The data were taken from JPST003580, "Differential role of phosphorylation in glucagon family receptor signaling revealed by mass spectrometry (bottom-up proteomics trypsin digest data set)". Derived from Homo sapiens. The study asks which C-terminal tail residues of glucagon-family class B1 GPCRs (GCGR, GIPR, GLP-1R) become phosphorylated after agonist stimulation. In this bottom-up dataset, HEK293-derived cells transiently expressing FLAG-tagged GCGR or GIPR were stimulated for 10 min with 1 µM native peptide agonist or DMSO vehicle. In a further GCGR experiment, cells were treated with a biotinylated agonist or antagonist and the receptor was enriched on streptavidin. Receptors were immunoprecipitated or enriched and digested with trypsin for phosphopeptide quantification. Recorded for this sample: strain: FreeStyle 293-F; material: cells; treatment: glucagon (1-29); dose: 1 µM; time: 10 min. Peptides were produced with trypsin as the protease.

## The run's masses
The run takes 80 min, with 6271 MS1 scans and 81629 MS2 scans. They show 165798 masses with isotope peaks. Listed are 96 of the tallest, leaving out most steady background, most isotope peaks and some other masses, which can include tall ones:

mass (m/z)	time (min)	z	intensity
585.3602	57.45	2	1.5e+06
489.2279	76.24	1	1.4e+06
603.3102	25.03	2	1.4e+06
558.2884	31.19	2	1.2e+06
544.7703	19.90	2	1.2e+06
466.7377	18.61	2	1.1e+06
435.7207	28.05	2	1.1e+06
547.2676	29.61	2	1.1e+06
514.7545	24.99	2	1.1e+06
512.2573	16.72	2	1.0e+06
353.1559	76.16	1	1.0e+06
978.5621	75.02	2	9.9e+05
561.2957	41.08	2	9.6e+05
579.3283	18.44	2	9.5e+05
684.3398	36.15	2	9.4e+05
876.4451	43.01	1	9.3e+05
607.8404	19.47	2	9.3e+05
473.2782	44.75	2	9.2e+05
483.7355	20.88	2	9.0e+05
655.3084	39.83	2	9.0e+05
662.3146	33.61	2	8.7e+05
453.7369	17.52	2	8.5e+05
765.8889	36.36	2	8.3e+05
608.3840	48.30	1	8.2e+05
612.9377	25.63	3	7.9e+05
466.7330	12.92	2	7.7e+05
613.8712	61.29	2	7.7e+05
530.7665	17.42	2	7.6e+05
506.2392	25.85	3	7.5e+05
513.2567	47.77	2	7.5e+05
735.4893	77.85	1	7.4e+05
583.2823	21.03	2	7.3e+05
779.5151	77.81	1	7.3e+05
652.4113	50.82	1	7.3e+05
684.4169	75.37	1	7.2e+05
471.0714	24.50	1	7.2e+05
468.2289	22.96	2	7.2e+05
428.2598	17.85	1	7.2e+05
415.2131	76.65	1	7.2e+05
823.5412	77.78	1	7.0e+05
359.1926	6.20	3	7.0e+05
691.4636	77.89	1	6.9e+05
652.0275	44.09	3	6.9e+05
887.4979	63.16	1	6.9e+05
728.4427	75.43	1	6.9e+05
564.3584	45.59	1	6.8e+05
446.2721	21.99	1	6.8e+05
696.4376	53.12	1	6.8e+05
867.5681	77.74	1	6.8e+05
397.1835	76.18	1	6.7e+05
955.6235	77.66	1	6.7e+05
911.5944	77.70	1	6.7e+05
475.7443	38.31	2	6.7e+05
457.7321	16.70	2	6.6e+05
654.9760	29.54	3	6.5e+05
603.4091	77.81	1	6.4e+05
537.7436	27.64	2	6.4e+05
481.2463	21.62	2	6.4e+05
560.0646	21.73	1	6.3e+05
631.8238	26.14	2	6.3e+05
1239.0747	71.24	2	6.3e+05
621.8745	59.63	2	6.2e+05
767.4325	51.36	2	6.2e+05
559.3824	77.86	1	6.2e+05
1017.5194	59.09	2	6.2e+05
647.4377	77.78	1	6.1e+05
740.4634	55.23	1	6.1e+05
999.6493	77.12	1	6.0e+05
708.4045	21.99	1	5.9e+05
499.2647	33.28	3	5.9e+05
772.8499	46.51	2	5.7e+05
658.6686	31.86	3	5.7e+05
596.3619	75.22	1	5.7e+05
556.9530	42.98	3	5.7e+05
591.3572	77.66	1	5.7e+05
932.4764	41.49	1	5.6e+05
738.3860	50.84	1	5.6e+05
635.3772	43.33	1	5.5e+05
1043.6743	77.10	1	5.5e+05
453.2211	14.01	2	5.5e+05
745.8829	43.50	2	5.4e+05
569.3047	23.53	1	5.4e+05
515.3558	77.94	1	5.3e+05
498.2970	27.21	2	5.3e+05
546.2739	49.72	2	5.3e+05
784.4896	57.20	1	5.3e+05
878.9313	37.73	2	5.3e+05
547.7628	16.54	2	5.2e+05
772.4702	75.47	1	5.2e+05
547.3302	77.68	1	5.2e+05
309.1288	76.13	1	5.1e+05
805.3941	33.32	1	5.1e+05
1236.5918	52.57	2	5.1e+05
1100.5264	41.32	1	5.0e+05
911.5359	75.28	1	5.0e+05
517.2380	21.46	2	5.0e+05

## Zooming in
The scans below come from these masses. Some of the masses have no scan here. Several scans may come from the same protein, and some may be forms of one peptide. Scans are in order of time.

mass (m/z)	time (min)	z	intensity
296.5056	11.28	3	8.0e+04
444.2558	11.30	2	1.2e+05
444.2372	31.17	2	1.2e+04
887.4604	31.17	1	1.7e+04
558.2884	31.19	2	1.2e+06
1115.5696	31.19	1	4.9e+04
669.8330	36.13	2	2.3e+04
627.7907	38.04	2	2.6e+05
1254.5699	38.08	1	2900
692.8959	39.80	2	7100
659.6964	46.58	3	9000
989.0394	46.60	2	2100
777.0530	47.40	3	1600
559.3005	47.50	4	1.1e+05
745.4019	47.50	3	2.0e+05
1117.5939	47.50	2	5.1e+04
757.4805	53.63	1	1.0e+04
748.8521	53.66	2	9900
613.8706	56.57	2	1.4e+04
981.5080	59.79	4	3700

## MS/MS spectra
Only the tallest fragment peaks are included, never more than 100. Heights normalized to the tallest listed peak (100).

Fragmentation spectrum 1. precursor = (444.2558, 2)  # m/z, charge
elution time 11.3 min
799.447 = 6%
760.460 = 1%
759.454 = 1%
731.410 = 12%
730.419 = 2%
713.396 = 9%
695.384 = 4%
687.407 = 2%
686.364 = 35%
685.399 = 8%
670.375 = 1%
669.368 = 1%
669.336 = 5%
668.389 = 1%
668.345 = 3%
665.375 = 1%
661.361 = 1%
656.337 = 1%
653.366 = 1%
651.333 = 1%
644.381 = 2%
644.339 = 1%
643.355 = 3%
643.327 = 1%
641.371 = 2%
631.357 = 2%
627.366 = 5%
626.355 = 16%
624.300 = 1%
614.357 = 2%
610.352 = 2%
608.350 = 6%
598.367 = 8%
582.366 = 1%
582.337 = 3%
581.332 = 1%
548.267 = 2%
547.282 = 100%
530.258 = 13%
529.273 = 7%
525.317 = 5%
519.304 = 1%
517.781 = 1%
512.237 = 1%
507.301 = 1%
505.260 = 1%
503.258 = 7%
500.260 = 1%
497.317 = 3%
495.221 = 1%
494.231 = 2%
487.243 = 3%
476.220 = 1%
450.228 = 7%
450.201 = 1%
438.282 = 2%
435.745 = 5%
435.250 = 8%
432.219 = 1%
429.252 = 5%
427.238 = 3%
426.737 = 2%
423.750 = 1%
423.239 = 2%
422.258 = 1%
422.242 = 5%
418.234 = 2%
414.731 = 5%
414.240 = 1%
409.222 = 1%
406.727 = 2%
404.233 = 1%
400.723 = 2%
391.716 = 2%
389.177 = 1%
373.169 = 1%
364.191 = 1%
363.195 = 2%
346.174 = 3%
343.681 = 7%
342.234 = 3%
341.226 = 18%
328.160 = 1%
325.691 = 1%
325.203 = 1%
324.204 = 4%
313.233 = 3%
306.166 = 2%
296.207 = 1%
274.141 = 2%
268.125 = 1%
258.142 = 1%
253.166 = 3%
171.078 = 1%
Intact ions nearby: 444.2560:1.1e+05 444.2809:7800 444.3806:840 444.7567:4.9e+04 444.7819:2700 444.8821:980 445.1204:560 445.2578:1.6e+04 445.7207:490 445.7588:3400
Peak annotations:
274.141,y5²⁺
313.233,a3
324.204,b3-NH3
341.226,b3
343.681,y6-NH3²⁺
346.174,y3-NH3
363.195,y3
373.169,PSTS internal
432.219,y4-H2O
435.250,precursor-H2O²⁺
435.745,precursor-NH3²⁺
438.282,b4
450.228,y4
497.317,a5
507.301,b5-H2O
525.317,b5
529.273,y5-H2O
530.258,y5-NH3
547.282,y5
598.367,a6
608.350,b6-H2O
626.355,b6
685.399,a7
686.364,y6-NH3
695.384,b7-H2O
713.396,b7
799.447,y7-NH3
Top candidate: ALRPSTSR
Confidence: 98%

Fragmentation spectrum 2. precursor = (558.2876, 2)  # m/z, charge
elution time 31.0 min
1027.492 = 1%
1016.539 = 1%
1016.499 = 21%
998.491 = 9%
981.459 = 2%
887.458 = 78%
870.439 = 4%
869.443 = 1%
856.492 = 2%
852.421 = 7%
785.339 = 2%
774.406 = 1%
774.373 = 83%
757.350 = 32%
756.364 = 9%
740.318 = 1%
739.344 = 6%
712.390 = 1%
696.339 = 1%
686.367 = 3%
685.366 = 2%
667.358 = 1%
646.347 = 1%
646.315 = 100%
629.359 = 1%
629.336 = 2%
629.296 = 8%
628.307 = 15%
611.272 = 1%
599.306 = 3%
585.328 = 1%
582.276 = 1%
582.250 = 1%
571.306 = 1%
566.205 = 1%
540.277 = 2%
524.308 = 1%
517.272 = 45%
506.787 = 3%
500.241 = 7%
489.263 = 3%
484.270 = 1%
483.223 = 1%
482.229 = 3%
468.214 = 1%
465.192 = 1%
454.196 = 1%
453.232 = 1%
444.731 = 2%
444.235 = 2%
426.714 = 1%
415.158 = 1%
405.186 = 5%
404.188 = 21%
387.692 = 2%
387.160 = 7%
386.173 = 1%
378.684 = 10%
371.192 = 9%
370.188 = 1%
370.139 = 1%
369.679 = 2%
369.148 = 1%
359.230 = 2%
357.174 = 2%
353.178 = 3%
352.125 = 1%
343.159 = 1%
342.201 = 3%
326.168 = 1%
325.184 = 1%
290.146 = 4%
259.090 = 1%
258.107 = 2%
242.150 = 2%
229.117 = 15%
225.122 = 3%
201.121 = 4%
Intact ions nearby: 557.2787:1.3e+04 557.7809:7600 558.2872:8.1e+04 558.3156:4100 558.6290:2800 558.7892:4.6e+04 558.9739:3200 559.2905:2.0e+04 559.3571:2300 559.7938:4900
Peak annotations:
201.121,a2
229.117,b2
242.150,LQ internal
258.107,QE internal
290.146,y2
342.201,b3
343.159,LND internal
357.174,ELN internal
371.192,ELQ internal
378.684,y6-H2O²⁺
387.160,y3-NH3
387.692,y6²⁺
404.188,y3
444.235,y7²⁺
453.232,b4-NH3
500.241,y4-NH3
517.272,y4
571.306,a5
582.276,b5-NH3
599.306,b5
628.307,y5-H2O
646.315,y5
712.390,b6
756.364,y6-H2O
757.350,y6-NH3
774.373,y6
869.443,y7-H2O
870.439,y7-NH3
887.458,y7
998.491,y8-H2O
1016.499,y8
Top candidate: VELQELNDR
Confidence: 99%

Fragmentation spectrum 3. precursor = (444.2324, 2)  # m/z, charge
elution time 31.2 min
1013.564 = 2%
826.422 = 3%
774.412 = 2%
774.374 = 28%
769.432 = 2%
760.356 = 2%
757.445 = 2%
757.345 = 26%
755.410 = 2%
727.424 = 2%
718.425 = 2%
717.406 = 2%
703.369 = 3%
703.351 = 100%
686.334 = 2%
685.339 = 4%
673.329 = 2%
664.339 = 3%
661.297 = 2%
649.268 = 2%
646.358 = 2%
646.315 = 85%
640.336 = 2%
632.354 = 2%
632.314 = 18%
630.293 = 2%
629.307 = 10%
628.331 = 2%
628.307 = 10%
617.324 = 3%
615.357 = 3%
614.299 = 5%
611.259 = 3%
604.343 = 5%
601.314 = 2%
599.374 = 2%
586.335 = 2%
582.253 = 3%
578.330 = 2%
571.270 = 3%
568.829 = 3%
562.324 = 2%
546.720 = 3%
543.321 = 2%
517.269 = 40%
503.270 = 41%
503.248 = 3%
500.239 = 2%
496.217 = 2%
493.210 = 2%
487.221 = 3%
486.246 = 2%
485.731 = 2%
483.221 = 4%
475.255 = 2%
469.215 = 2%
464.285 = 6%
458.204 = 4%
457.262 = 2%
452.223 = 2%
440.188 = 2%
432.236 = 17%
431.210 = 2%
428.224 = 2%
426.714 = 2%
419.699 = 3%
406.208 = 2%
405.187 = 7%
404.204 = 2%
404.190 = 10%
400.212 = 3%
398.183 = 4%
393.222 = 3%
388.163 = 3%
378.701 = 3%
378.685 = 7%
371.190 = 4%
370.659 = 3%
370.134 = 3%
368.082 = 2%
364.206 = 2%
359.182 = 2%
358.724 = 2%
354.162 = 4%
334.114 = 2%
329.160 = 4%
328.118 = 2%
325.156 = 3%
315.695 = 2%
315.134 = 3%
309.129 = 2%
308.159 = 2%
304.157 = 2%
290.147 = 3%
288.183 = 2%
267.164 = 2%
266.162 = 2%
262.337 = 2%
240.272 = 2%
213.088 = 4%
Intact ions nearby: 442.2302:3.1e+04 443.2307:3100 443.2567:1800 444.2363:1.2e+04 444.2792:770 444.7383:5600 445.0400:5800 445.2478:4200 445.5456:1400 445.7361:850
Compared with scan 2, the neutral mass is about 228.11 Da lighter. The two peak together, so the shorter may have broken off the longer in the ion source. Shared peaks include that scan's y2, y3, y4, y5 and y6. Moved by the same mass: that scan's b5 to 371.190 (b3 here).
Peak annotations:
290.147,y2
354.162,b3-NH3
371.190,b3
378.685,y6-H2O²⁺
404.190,y3
500.239,y4-NH3
517.269,y4
628.307,y5-H2O
646.315,y5
757.345,y6-NH3
774.374,y6
Top candidate: LQELNDR
Confidence: 98%

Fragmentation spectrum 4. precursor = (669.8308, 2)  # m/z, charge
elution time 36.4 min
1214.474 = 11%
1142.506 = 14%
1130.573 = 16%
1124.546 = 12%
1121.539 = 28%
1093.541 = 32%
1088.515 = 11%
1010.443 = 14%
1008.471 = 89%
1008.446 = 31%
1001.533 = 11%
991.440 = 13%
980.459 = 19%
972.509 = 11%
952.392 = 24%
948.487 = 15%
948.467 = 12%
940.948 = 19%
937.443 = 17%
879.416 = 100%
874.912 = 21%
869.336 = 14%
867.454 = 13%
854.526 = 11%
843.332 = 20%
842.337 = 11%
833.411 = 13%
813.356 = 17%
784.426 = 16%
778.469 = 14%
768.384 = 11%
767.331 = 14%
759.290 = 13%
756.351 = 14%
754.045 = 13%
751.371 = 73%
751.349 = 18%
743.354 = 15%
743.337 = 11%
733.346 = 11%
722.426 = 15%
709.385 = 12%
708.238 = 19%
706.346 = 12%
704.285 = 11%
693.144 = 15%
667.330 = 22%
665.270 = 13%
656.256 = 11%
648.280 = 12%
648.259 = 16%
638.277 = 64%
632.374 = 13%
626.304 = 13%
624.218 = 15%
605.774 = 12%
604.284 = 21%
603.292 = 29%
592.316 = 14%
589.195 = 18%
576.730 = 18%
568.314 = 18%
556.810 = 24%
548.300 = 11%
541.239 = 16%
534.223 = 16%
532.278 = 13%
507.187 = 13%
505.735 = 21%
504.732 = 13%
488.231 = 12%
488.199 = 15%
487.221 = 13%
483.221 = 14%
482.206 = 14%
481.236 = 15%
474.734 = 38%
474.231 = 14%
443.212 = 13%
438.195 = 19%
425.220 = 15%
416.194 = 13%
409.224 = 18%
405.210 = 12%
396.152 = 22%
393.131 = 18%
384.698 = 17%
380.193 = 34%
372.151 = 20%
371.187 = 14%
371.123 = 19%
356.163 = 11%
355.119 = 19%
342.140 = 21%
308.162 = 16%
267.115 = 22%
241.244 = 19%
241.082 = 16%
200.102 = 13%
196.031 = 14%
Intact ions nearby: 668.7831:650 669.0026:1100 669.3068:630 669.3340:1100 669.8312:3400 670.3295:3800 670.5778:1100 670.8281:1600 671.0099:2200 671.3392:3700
Peak annotations:
200.102,y2-H2O
380.193,b3
396.152,HEE internal
443.212,y4-NH3
504.732,b8²⁺
604.284,y10-H2O²⁺
638.277,b5
733.346,b6-H2O
751.371,b6
879.416,b7
991.440,b8-NH3
1008.471,b8
1088.515,y9
1121.539,b9
Top candidate: LHEEEIQELQA
Confidence: 99%

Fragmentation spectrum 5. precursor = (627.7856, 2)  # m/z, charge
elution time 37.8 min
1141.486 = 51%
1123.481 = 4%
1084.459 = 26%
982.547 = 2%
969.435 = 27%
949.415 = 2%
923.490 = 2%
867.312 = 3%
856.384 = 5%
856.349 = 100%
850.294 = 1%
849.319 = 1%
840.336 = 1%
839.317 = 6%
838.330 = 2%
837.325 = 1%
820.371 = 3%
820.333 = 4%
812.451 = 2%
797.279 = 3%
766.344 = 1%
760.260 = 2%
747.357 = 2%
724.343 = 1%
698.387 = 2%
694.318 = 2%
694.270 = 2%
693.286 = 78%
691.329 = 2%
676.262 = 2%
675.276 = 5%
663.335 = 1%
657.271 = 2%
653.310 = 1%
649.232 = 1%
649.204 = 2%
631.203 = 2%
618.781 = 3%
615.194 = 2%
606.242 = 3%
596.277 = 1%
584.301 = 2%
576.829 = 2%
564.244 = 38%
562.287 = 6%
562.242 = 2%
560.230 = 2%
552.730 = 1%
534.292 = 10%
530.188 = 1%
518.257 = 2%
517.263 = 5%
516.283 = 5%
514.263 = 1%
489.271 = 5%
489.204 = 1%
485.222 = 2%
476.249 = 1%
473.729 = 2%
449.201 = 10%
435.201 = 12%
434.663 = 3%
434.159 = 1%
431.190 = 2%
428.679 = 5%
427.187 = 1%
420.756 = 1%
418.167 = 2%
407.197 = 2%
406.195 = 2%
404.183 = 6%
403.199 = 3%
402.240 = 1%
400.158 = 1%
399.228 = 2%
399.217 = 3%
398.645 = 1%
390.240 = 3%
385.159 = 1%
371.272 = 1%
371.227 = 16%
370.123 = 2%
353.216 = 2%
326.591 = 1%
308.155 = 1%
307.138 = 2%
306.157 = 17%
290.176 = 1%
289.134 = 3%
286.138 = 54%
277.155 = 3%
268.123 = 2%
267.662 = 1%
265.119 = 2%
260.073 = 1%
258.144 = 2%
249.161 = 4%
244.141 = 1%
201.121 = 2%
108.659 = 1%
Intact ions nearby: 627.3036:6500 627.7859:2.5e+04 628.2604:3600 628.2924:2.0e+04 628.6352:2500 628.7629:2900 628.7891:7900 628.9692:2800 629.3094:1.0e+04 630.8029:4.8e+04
Peak annotations:
249.161,LY-CO internal
258.144,a3
277.155,LY internal
286.138,b3
289.134,y2-NH3
306.157,y2
371.227,a4
399.228,b4
406.195,LYE internal
428.679,y6²⁺
435.201,y3
449.201,GDLY internal
485.222,y7²⁺
534.292,a5
562.242,y9-H2O²⁺
562.287,b5
564.244,y4
618.781,precursor-H2O²⁺
663.335,a6
675.276,y5-H2O
676.262,y5-NH3
691.329,b6
693.286,y5
820.371,b7
839.317,y6-NH3
856.349,y6
949.415,b8
969.435,y7
1084.459,y8
1123.481,y9-H2O
1141.486,y9
Top candidate: LGDLYEEEMR
Confidence: 99%

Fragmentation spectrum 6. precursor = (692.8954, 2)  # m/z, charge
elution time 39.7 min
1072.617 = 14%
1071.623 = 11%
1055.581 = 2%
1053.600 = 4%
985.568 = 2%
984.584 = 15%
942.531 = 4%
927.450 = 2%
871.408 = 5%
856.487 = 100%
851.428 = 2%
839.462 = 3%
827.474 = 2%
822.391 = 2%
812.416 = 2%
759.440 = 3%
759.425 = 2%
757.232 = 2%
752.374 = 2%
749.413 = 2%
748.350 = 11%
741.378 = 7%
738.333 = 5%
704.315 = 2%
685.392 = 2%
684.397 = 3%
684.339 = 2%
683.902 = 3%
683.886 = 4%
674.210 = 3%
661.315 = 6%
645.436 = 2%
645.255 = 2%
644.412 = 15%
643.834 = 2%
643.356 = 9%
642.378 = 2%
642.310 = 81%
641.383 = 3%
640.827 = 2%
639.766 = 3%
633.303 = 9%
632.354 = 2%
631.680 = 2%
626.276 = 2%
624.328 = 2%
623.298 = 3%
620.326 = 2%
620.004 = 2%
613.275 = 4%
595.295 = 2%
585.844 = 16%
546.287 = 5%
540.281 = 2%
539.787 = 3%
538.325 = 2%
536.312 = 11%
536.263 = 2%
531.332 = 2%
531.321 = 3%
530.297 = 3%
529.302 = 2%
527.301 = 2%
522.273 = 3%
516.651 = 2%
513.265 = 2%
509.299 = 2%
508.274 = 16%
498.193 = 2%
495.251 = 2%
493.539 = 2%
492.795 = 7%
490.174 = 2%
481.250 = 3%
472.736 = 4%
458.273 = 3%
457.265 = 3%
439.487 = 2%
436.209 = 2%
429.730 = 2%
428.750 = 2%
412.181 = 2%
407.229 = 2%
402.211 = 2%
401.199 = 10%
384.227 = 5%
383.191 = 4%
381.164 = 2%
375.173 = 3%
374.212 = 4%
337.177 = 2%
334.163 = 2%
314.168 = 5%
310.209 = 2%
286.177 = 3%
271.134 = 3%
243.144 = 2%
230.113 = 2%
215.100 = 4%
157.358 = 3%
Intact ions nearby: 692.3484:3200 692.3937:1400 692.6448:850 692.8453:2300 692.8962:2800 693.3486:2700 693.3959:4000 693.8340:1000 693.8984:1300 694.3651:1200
Peak annotations:
215.100,b2
286.177,a3
314.168,b3
383.191,b4-H2O
401.199,b4
428.750,y8²⁺
492.795,y9²⁺
527.301,y10-H2O²⁺
529.302,b5
531.321,y5
536.312,y10²⁺
540.281,b11-H2O²⁺
585.844,y11²⁺
643.356,y12²⁺
644.412,y6
683.886,precursor-H2O²⁺
741.378,b7
759.440,y7
839.462,y8-NH3
856.487,y8
984.584,y9
1053.600,y10-H2O
1071.623,y10
1072.617,y10 13C
Top candidate: VDVSKPDLTAALR
Confidence: 99%

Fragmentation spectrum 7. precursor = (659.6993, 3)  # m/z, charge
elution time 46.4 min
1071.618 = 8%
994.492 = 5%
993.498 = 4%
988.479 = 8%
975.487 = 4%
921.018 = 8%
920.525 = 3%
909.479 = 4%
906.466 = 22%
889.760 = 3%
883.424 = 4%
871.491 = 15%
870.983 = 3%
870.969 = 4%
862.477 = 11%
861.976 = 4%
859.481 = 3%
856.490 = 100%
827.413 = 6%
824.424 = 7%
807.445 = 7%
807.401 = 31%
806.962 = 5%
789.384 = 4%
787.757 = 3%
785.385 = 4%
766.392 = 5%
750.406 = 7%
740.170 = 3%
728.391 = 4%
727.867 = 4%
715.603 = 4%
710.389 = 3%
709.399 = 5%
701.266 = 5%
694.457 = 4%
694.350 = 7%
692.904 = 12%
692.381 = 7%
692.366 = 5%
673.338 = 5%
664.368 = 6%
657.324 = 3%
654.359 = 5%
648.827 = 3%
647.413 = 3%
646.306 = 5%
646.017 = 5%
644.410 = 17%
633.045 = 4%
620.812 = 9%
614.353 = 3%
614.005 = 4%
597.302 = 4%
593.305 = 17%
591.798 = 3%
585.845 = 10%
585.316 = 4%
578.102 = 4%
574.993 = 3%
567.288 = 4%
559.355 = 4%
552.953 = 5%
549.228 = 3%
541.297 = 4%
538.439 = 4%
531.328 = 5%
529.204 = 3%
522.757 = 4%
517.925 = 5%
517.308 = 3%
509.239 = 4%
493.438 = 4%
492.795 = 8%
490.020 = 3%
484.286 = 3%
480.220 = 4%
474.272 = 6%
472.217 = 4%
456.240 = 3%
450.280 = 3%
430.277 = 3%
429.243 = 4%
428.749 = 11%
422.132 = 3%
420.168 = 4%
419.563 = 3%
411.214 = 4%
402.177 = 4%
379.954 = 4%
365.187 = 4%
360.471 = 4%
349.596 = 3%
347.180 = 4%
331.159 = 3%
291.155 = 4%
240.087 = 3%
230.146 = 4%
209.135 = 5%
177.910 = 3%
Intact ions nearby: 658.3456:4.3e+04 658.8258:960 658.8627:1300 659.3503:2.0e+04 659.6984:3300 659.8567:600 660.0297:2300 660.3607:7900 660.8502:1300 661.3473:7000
Against scan 6, the neutral mass is about 592.30 Da heavier. Recurring here: that scan's y5, y6, y8, y8²⁺, y9²⁺, y10 and y11²⁺. Moved by the same mass: scan 6's b2 to 807.401 (b7 here), b3 to 906.466 (b8 here), b4 to 993.498 (b9 here).
Peak annotations:
347.180,b3-H2O
365.187,b3
428.749,y8²⁺
430.277,y4
484.286,y9-NH3²⁺
492.795,y9²⁺
531.328,y5
585.845,y11²⁺
593.305,b5
644.410,y6
692.366,b6
692.904,y13²⁺
750.406,y14²⁺
789.384,b7-H2O
806.962,y15²⁺
807.401,b7
856.490,y8
861.976,y16-H2O²⁺
862.477,y16-NH3²⁺
870.983,y16²⁺
906.466,b8
920.525,y17²⁺
975.487,b9-H2O
993.498,b9
1071.618,y10
Top candidate: HVQIDVDVSKPDLTAALR
Confidence: 99%

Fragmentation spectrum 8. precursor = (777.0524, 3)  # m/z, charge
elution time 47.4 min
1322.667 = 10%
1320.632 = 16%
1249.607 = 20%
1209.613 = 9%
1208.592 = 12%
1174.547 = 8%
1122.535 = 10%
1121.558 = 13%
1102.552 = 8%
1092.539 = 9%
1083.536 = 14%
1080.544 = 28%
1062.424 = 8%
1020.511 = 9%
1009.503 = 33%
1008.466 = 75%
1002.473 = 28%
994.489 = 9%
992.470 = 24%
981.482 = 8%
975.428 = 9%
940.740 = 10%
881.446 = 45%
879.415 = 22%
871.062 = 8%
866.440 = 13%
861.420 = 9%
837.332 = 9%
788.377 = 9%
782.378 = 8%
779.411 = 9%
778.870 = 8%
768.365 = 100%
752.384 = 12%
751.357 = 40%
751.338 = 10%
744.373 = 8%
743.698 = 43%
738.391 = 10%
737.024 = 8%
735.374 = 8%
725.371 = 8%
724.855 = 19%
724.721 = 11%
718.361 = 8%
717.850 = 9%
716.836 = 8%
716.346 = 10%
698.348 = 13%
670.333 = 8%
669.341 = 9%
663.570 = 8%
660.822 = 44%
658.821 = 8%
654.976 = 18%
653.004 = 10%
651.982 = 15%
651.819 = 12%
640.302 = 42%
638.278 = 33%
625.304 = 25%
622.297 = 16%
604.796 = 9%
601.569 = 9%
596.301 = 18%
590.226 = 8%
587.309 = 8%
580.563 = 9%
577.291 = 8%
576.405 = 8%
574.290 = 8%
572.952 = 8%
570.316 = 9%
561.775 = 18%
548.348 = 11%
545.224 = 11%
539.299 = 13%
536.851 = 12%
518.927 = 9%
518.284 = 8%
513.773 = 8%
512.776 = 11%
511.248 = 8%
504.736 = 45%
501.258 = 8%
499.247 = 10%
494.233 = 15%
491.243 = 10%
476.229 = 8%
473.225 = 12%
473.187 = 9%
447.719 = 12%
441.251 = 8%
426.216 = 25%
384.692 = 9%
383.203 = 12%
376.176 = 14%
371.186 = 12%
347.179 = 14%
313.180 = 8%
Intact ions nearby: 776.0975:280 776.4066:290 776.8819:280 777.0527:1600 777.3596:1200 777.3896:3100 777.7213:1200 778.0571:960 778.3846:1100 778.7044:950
Against scan 4, the neutral mass is about 990.49 Da heavier. The peaks in common include that scan's b5, b6, b7, b8, b8²⁺ and b9.
Peak annotations:
376.176,y6-NH3²⁺
383.203,y3
384.692,y6²⁺
494.233,y4-NH3
499.247,QELQ internal
504.736,b8²⁺
596.301,y10-NH3²⁺
604.796,y10²⁺
622.297,y5-H2O
625.304,b10²⁺
638.278,b5
640.302,y5
651.819,b11-H2O²⁺
660.822,b11²⁺
716.346,b12-NH3²⁺
724.855,b12²⁺
751.338,y6-NH3
751.357,b6
768.365,y6
861.420,b7-H2O
879.415,b7
881.446,y7
992.470,y8-NH3
1008.466,b8
1009.503,y8
1080.544,y9
1083.536,b18-NH3²⁺
1121.558,b9
1208.592,y10
1249.607,b10
1320.632,b11
Top candidate: LHEEEIQELQAQIQEQHVQ
Confidence: 99%

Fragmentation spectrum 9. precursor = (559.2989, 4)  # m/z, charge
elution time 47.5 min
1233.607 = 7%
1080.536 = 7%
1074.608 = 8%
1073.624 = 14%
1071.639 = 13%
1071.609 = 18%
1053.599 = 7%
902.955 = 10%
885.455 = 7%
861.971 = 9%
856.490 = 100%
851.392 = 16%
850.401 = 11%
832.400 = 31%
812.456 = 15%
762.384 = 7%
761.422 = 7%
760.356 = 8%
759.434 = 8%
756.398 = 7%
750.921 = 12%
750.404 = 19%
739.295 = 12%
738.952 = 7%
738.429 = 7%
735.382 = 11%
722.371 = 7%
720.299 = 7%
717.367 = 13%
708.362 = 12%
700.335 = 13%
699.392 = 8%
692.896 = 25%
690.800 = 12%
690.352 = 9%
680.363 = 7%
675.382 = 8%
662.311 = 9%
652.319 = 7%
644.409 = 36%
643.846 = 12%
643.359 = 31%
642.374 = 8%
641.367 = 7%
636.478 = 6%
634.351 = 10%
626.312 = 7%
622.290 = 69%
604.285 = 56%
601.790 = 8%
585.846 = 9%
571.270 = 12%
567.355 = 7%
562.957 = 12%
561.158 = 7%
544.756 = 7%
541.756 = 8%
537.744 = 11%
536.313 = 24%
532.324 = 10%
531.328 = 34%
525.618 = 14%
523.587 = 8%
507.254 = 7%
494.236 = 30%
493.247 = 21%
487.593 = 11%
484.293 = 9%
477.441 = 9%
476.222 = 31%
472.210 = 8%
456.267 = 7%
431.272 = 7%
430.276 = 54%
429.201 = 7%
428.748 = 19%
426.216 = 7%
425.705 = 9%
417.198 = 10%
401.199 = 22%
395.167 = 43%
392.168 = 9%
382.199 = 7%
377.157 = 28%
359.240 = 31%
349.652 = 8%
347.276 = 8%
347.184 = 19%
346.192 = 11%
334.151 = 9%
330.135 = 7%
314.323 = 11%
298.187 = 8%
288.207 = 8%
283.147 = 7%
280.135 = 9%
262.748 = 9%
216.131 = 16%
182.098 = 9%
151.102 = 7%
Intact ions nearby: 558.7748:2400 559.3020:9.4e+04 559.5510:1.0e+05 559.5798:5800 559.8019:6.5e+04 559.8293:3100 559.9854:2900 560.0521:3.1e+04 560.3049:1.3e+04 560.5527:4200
Relative to scan 7, the neutral mass is about 257.09 Da heavier. Shared peaks include scan 7's y5, y6, y8, y8²⁺, y10, y11²⁺, y13²⁺ and y14²⁺. Moved by the same mass: scan 7's b3 to 622.290 (b5 here), b5 to 850.401 (b7 here).
Peak annotations:
288.207,y2
359.240,y3
377.157,b3-H2O
395.167,b3
417.198,b7-NH3²⁺
425.705,b7²⁺
428.748,y8²⁺
429.201,DVDV internal
430.276,y4
476.222,b4-H2O
494.236,b4
531.328,y5
536.313,y10²⁺
585.846,y11²⁺
604.285,b5-H2O
622.290,b5
634.351,y12-H2O²⁺
643.359,y12²⁺
644.409,y6
692.896,y13²⁺
717.367,b6-H2O
735.382,b6
750.404,y14²⁺
759.434,y7
832.400,b7-H2O
850.401,b7
856.490,y8
861.971,y16-H2O²⁺
902.955,b16²⁺
1053.599,y10-H2O
1071.609,y10
Top candidate: EQHVQIDVDVSKPDLTAALR
Confidence: 99%

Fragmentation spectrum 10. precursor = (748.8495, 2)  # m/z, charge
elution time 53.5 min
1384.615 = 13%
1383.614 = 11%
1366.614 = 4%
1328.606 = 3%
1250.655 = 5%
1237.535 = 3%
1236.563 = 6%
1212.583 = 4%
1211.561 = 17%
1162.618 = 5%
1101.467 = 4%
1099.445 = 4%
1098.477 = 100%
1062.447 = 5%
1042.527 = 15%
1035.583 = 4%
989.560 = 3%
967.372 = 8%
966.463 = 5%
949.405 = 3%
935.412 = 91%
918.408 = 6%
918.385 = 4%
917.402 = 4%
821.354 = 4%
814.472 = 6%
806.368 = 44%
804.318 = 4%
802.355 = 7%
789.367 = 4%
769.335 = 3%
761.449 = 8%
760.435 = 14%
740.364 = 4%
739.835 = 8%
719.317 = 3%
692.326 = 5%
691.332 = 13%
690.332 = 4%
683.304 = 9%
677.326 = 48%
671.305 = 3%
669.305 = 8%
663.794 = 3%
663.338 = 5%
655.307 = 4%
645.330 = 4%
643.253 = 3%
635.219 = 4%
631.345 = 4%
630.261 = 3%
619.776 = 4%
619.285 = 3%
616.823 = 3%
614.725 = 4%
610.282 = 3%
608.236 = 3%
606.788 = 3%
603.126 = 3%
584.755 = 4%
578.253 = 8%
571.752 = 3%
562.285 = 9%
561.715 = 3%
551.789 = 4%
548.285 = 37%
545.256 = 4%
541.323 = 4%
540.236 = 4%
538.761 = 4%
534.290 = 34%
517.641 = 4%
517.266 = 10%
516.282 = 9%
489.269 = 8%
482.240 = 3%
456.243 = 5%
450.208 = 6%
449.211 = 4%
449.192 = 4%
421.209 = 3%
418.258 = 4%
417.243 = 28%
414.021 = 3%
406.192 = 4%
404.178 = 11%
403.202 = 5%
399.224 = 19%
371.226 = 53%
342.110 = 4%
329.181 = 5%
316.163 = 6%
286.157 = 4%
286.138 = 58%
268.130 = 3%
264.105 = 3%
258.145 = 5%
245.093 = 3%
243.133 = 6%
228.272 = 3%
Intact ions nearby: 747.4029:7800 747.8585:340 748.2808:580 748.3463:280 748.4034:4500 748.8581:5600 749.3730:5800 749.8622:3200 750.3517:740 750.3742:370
Against scan 5, this peptide measures about 242.13 Da heavier. Shared peaks include scan 5's b3, b4, b5, b6 and b8. Shifted by that mass: that scan's y2 to 548.285 (y4 here), y3 to 677.326 (y5 here), y4 to 806.368 (y6 here), y5 to 935.412 (y7 here), y6 to 1098.477 (y8 here).
Peak annotations:
243.133,y2-H2O
258.145,a3
268.130,b3-H2O
286.138,b3
371.226,a4
399.224,b4
417.243,y3
534.290,a5
548.285,y4
562.285,b5
663.338,a6
663.794,y10²⁺
677.326,y5
683.304,b11²⁺
691.332,b6
739.835,precursor-H2O²⁺
802.355,b7-H2O
806.368,y6
917.402,y7-H2O
918.385,y7-NH3
935.412,y7
949.405,b8
1062.447,b9-H2O
1098.477,y8
1211.561,y9
1236.563,b10
1383.614,y11
1384.615,y11 13C
Top candidate: LGDLYEEEMREL
Confidence: 99%

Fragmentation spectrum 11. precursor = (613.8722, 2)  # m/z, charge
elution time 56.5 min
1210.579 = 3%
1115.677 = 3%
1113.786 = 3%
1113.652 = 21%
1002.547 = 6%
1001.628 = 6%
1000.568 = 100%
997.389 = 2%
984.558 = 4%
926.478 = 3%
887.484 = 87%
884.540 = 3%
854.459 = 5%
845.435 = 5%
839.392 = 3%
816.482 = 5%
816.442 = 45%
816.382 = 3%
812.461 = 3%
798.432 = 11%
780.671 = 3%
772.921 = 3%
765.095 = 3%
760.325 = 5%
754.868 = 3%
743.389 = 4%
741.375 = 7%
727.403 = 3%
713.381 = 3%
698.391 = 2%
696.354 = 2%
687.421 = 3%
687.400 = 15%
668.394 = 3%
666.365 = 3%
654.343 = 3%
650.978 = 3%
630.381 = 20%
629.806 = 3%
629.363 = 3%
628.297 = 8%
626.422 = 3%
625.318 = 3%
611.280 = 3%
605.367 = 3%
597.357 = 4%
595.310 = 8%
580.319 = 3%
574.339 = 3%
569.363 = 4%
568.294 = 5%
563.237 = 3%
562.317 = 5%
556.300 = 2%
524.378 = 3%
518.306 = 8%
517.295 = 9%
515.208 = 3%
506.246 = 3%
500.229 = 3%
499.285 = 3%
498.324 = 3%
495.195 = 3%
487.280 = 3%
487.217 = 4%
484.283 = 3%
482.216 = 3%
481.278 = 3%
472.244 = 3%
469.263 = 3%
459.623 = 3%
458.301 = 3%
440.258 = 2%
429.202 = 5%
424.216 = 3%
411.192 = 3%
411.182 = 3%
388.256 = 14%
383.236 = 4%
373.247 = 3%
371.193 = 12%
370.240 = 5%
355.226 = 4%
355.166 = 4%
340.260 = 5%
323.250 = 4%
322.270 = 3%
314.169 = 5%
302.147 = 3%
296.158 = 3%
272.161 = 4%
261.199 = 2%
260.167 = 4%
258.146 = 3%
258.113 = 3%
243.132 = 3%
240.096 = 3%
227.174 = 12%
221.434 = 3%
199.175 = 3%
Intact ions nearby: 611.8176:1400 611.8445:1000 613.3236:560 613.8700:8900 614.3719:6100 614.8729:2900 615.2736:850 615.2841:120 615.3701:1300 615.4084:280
Peak annotations:
227.174,b2
243.132,LE internal
340.260,b3
371.193,LAE[+57.0215] internal
388.256,y3
499.285,y4-H2O
517.295,y4
569.363,a5
597.357,b5
630.381,y5
798.432,y6-H2O
816.442,y6
887.484,y7
1000.568,y8
1113.652,y9
Top candidate: ILLAE[+57.0215]LEQLK
Confidence: 90%

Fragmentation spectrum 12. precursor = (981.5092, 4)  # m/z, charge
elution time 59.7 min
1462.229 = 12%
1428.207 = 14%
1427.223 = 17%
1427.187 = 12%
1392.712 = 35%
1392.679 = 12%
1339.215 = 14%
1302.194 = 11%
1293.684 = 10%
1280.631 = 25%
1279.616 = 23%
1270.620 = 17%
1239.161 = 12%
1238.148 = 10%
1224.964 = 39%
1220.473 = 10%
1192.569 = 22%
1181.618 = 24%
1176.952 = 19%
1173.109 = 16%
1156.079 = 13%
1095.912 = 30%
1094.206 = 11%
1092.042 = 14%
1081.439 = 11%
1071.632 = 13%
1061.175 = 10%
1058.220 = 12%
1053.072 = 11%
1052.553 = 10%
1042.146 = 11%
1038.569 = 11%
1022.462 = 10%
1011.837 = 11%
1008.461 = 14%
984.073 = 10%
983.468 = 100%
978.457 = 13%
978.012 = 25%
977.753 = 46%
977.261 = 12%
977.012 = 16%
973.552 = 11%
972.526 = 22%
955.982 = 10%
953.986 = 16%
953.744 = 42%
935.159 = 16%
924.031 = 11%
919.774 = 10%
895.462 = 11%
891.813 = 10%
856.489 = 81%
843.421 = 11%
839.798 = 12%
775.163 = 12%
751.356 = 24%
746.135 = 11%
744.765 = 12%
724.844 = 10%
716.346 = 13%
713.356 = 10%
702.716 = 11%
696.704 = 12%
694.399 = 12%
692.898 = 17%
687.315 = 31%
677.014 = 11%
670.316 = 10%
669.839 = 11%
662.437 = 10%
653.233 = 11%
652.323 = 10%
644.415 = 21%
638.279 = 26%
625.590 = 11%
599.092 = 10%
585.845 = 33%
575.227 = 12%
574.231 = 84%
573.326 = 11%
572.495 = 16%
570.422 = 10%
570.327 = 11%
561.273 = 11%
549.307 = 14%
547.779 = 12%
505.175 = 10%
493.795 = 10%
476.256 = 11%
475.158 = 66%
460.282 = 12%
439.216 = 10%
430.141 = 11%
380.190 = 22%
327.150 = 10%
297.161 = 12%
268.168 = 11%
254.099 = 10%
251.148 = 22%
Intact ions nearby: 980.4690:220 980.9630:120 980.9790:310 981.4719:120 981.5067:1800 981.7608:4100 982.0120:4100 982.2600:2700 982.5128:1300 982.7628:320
Relative to scan 8, this peptide measures about 1593.87 Da heavier. Recurring here: scan 8's b5, b6, b8 and b12²⁺. Moved by the same mass, divided by the ion's charge: that scan's y6²⁺ to 1181.618 (y21²⁺ here).
Peak annotations:
251.148,b2
380.190,b3
561.273,b9²⁺
585.845,y11²⁺
638.279,b5
644.415,y6
652.323,b11-NH3²⁺
692.898,y13²⁺
716.346,b12-NH3²⁺
724.844,b12²⁺
751.356,b6
856.489,y8
972.526,y26³⁺
977.012,precursor-H2O⁴⁺
977.261,precursor-NH3⁴⁺
1008.461,b8
1053.072,y19²⁺
1058.220,y28³⁺
1071.632,y10
1092.042,b18²⁺
1095.912,y29³⁺
1156.079,b19²⁺
1173.109,y21-NH3²⁺
1181.618,y21²⁺
1224.964,y32³⁺
1238.148,y22²⁺
1293.684,y23-NH3²⁺
1302.194,y23²⁺
1392.712,y25-H2O²⁺
Top candidate: LHEEEIQELQAQIQEQHVQIDVDVSKPDLTAALR
Confidence: 99%

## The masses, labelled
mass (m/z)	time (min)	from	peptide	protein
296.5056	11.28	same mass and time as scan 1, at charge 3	ALRPSTSR	VIM
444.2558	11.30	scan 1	ALRPSTSR	VIM
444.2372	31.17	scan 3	LQELNDR	VIM (or a close relative)
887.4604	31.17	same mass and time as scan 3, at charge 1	LQELNDR	VIM (or a close relative)
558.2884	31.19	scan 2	VELQELNDR	VIM (or a close relative)
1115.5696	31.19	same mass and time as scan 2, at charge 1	VELQELNDR	VIM (or a close relative)
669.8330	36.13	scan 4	LHEEEIQELQA	VIM
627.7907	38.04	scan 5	LGDLYEEEMR	VIM
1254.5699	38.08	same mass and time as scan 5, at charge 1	LGDLYEEEMR	VIM
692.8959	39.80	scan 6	VDVSKPDLTAALR	VIM
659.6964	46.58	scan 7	HVQIDVDVSKPDLTAALR	VIM
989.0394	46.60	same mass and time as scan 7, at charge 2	HVQIDVDVSKPDLTAALR	VIM
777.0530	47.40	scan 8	LHEEEIQELQAQIQEQHVQ	VIM
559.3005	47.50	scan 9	EQHVQIDVDVSKPDLTAALR	VIM
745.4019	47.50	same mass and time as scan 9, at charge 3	EQHVQIDVDVSKPDLTAALR	VIM
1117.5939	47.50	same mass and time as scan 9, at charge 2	EQHVQIDVDVSKPDLTAALR	VIM
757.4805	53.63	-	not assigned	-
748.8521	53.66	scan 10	LGDLYEEEMREL	VIM
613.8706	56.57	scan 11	ILLAE[+57.0215]LEQLK	VIM
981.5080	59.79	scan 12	LHEEEIQELQAQIQEQHVQIDVDVSKPDLTAALR	VIM

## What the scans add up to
- Scans 1, 2, 3, 4, 5, 6, 7, 8, 9, 10, 11 and 12: 12 peptides of Vimentin (VIM, P08670). These scans cover residues 43-50, 105-113, 130-139, 146-157 and 237-270 of its 466 residues. 2 of the peptides could also come from a close relative.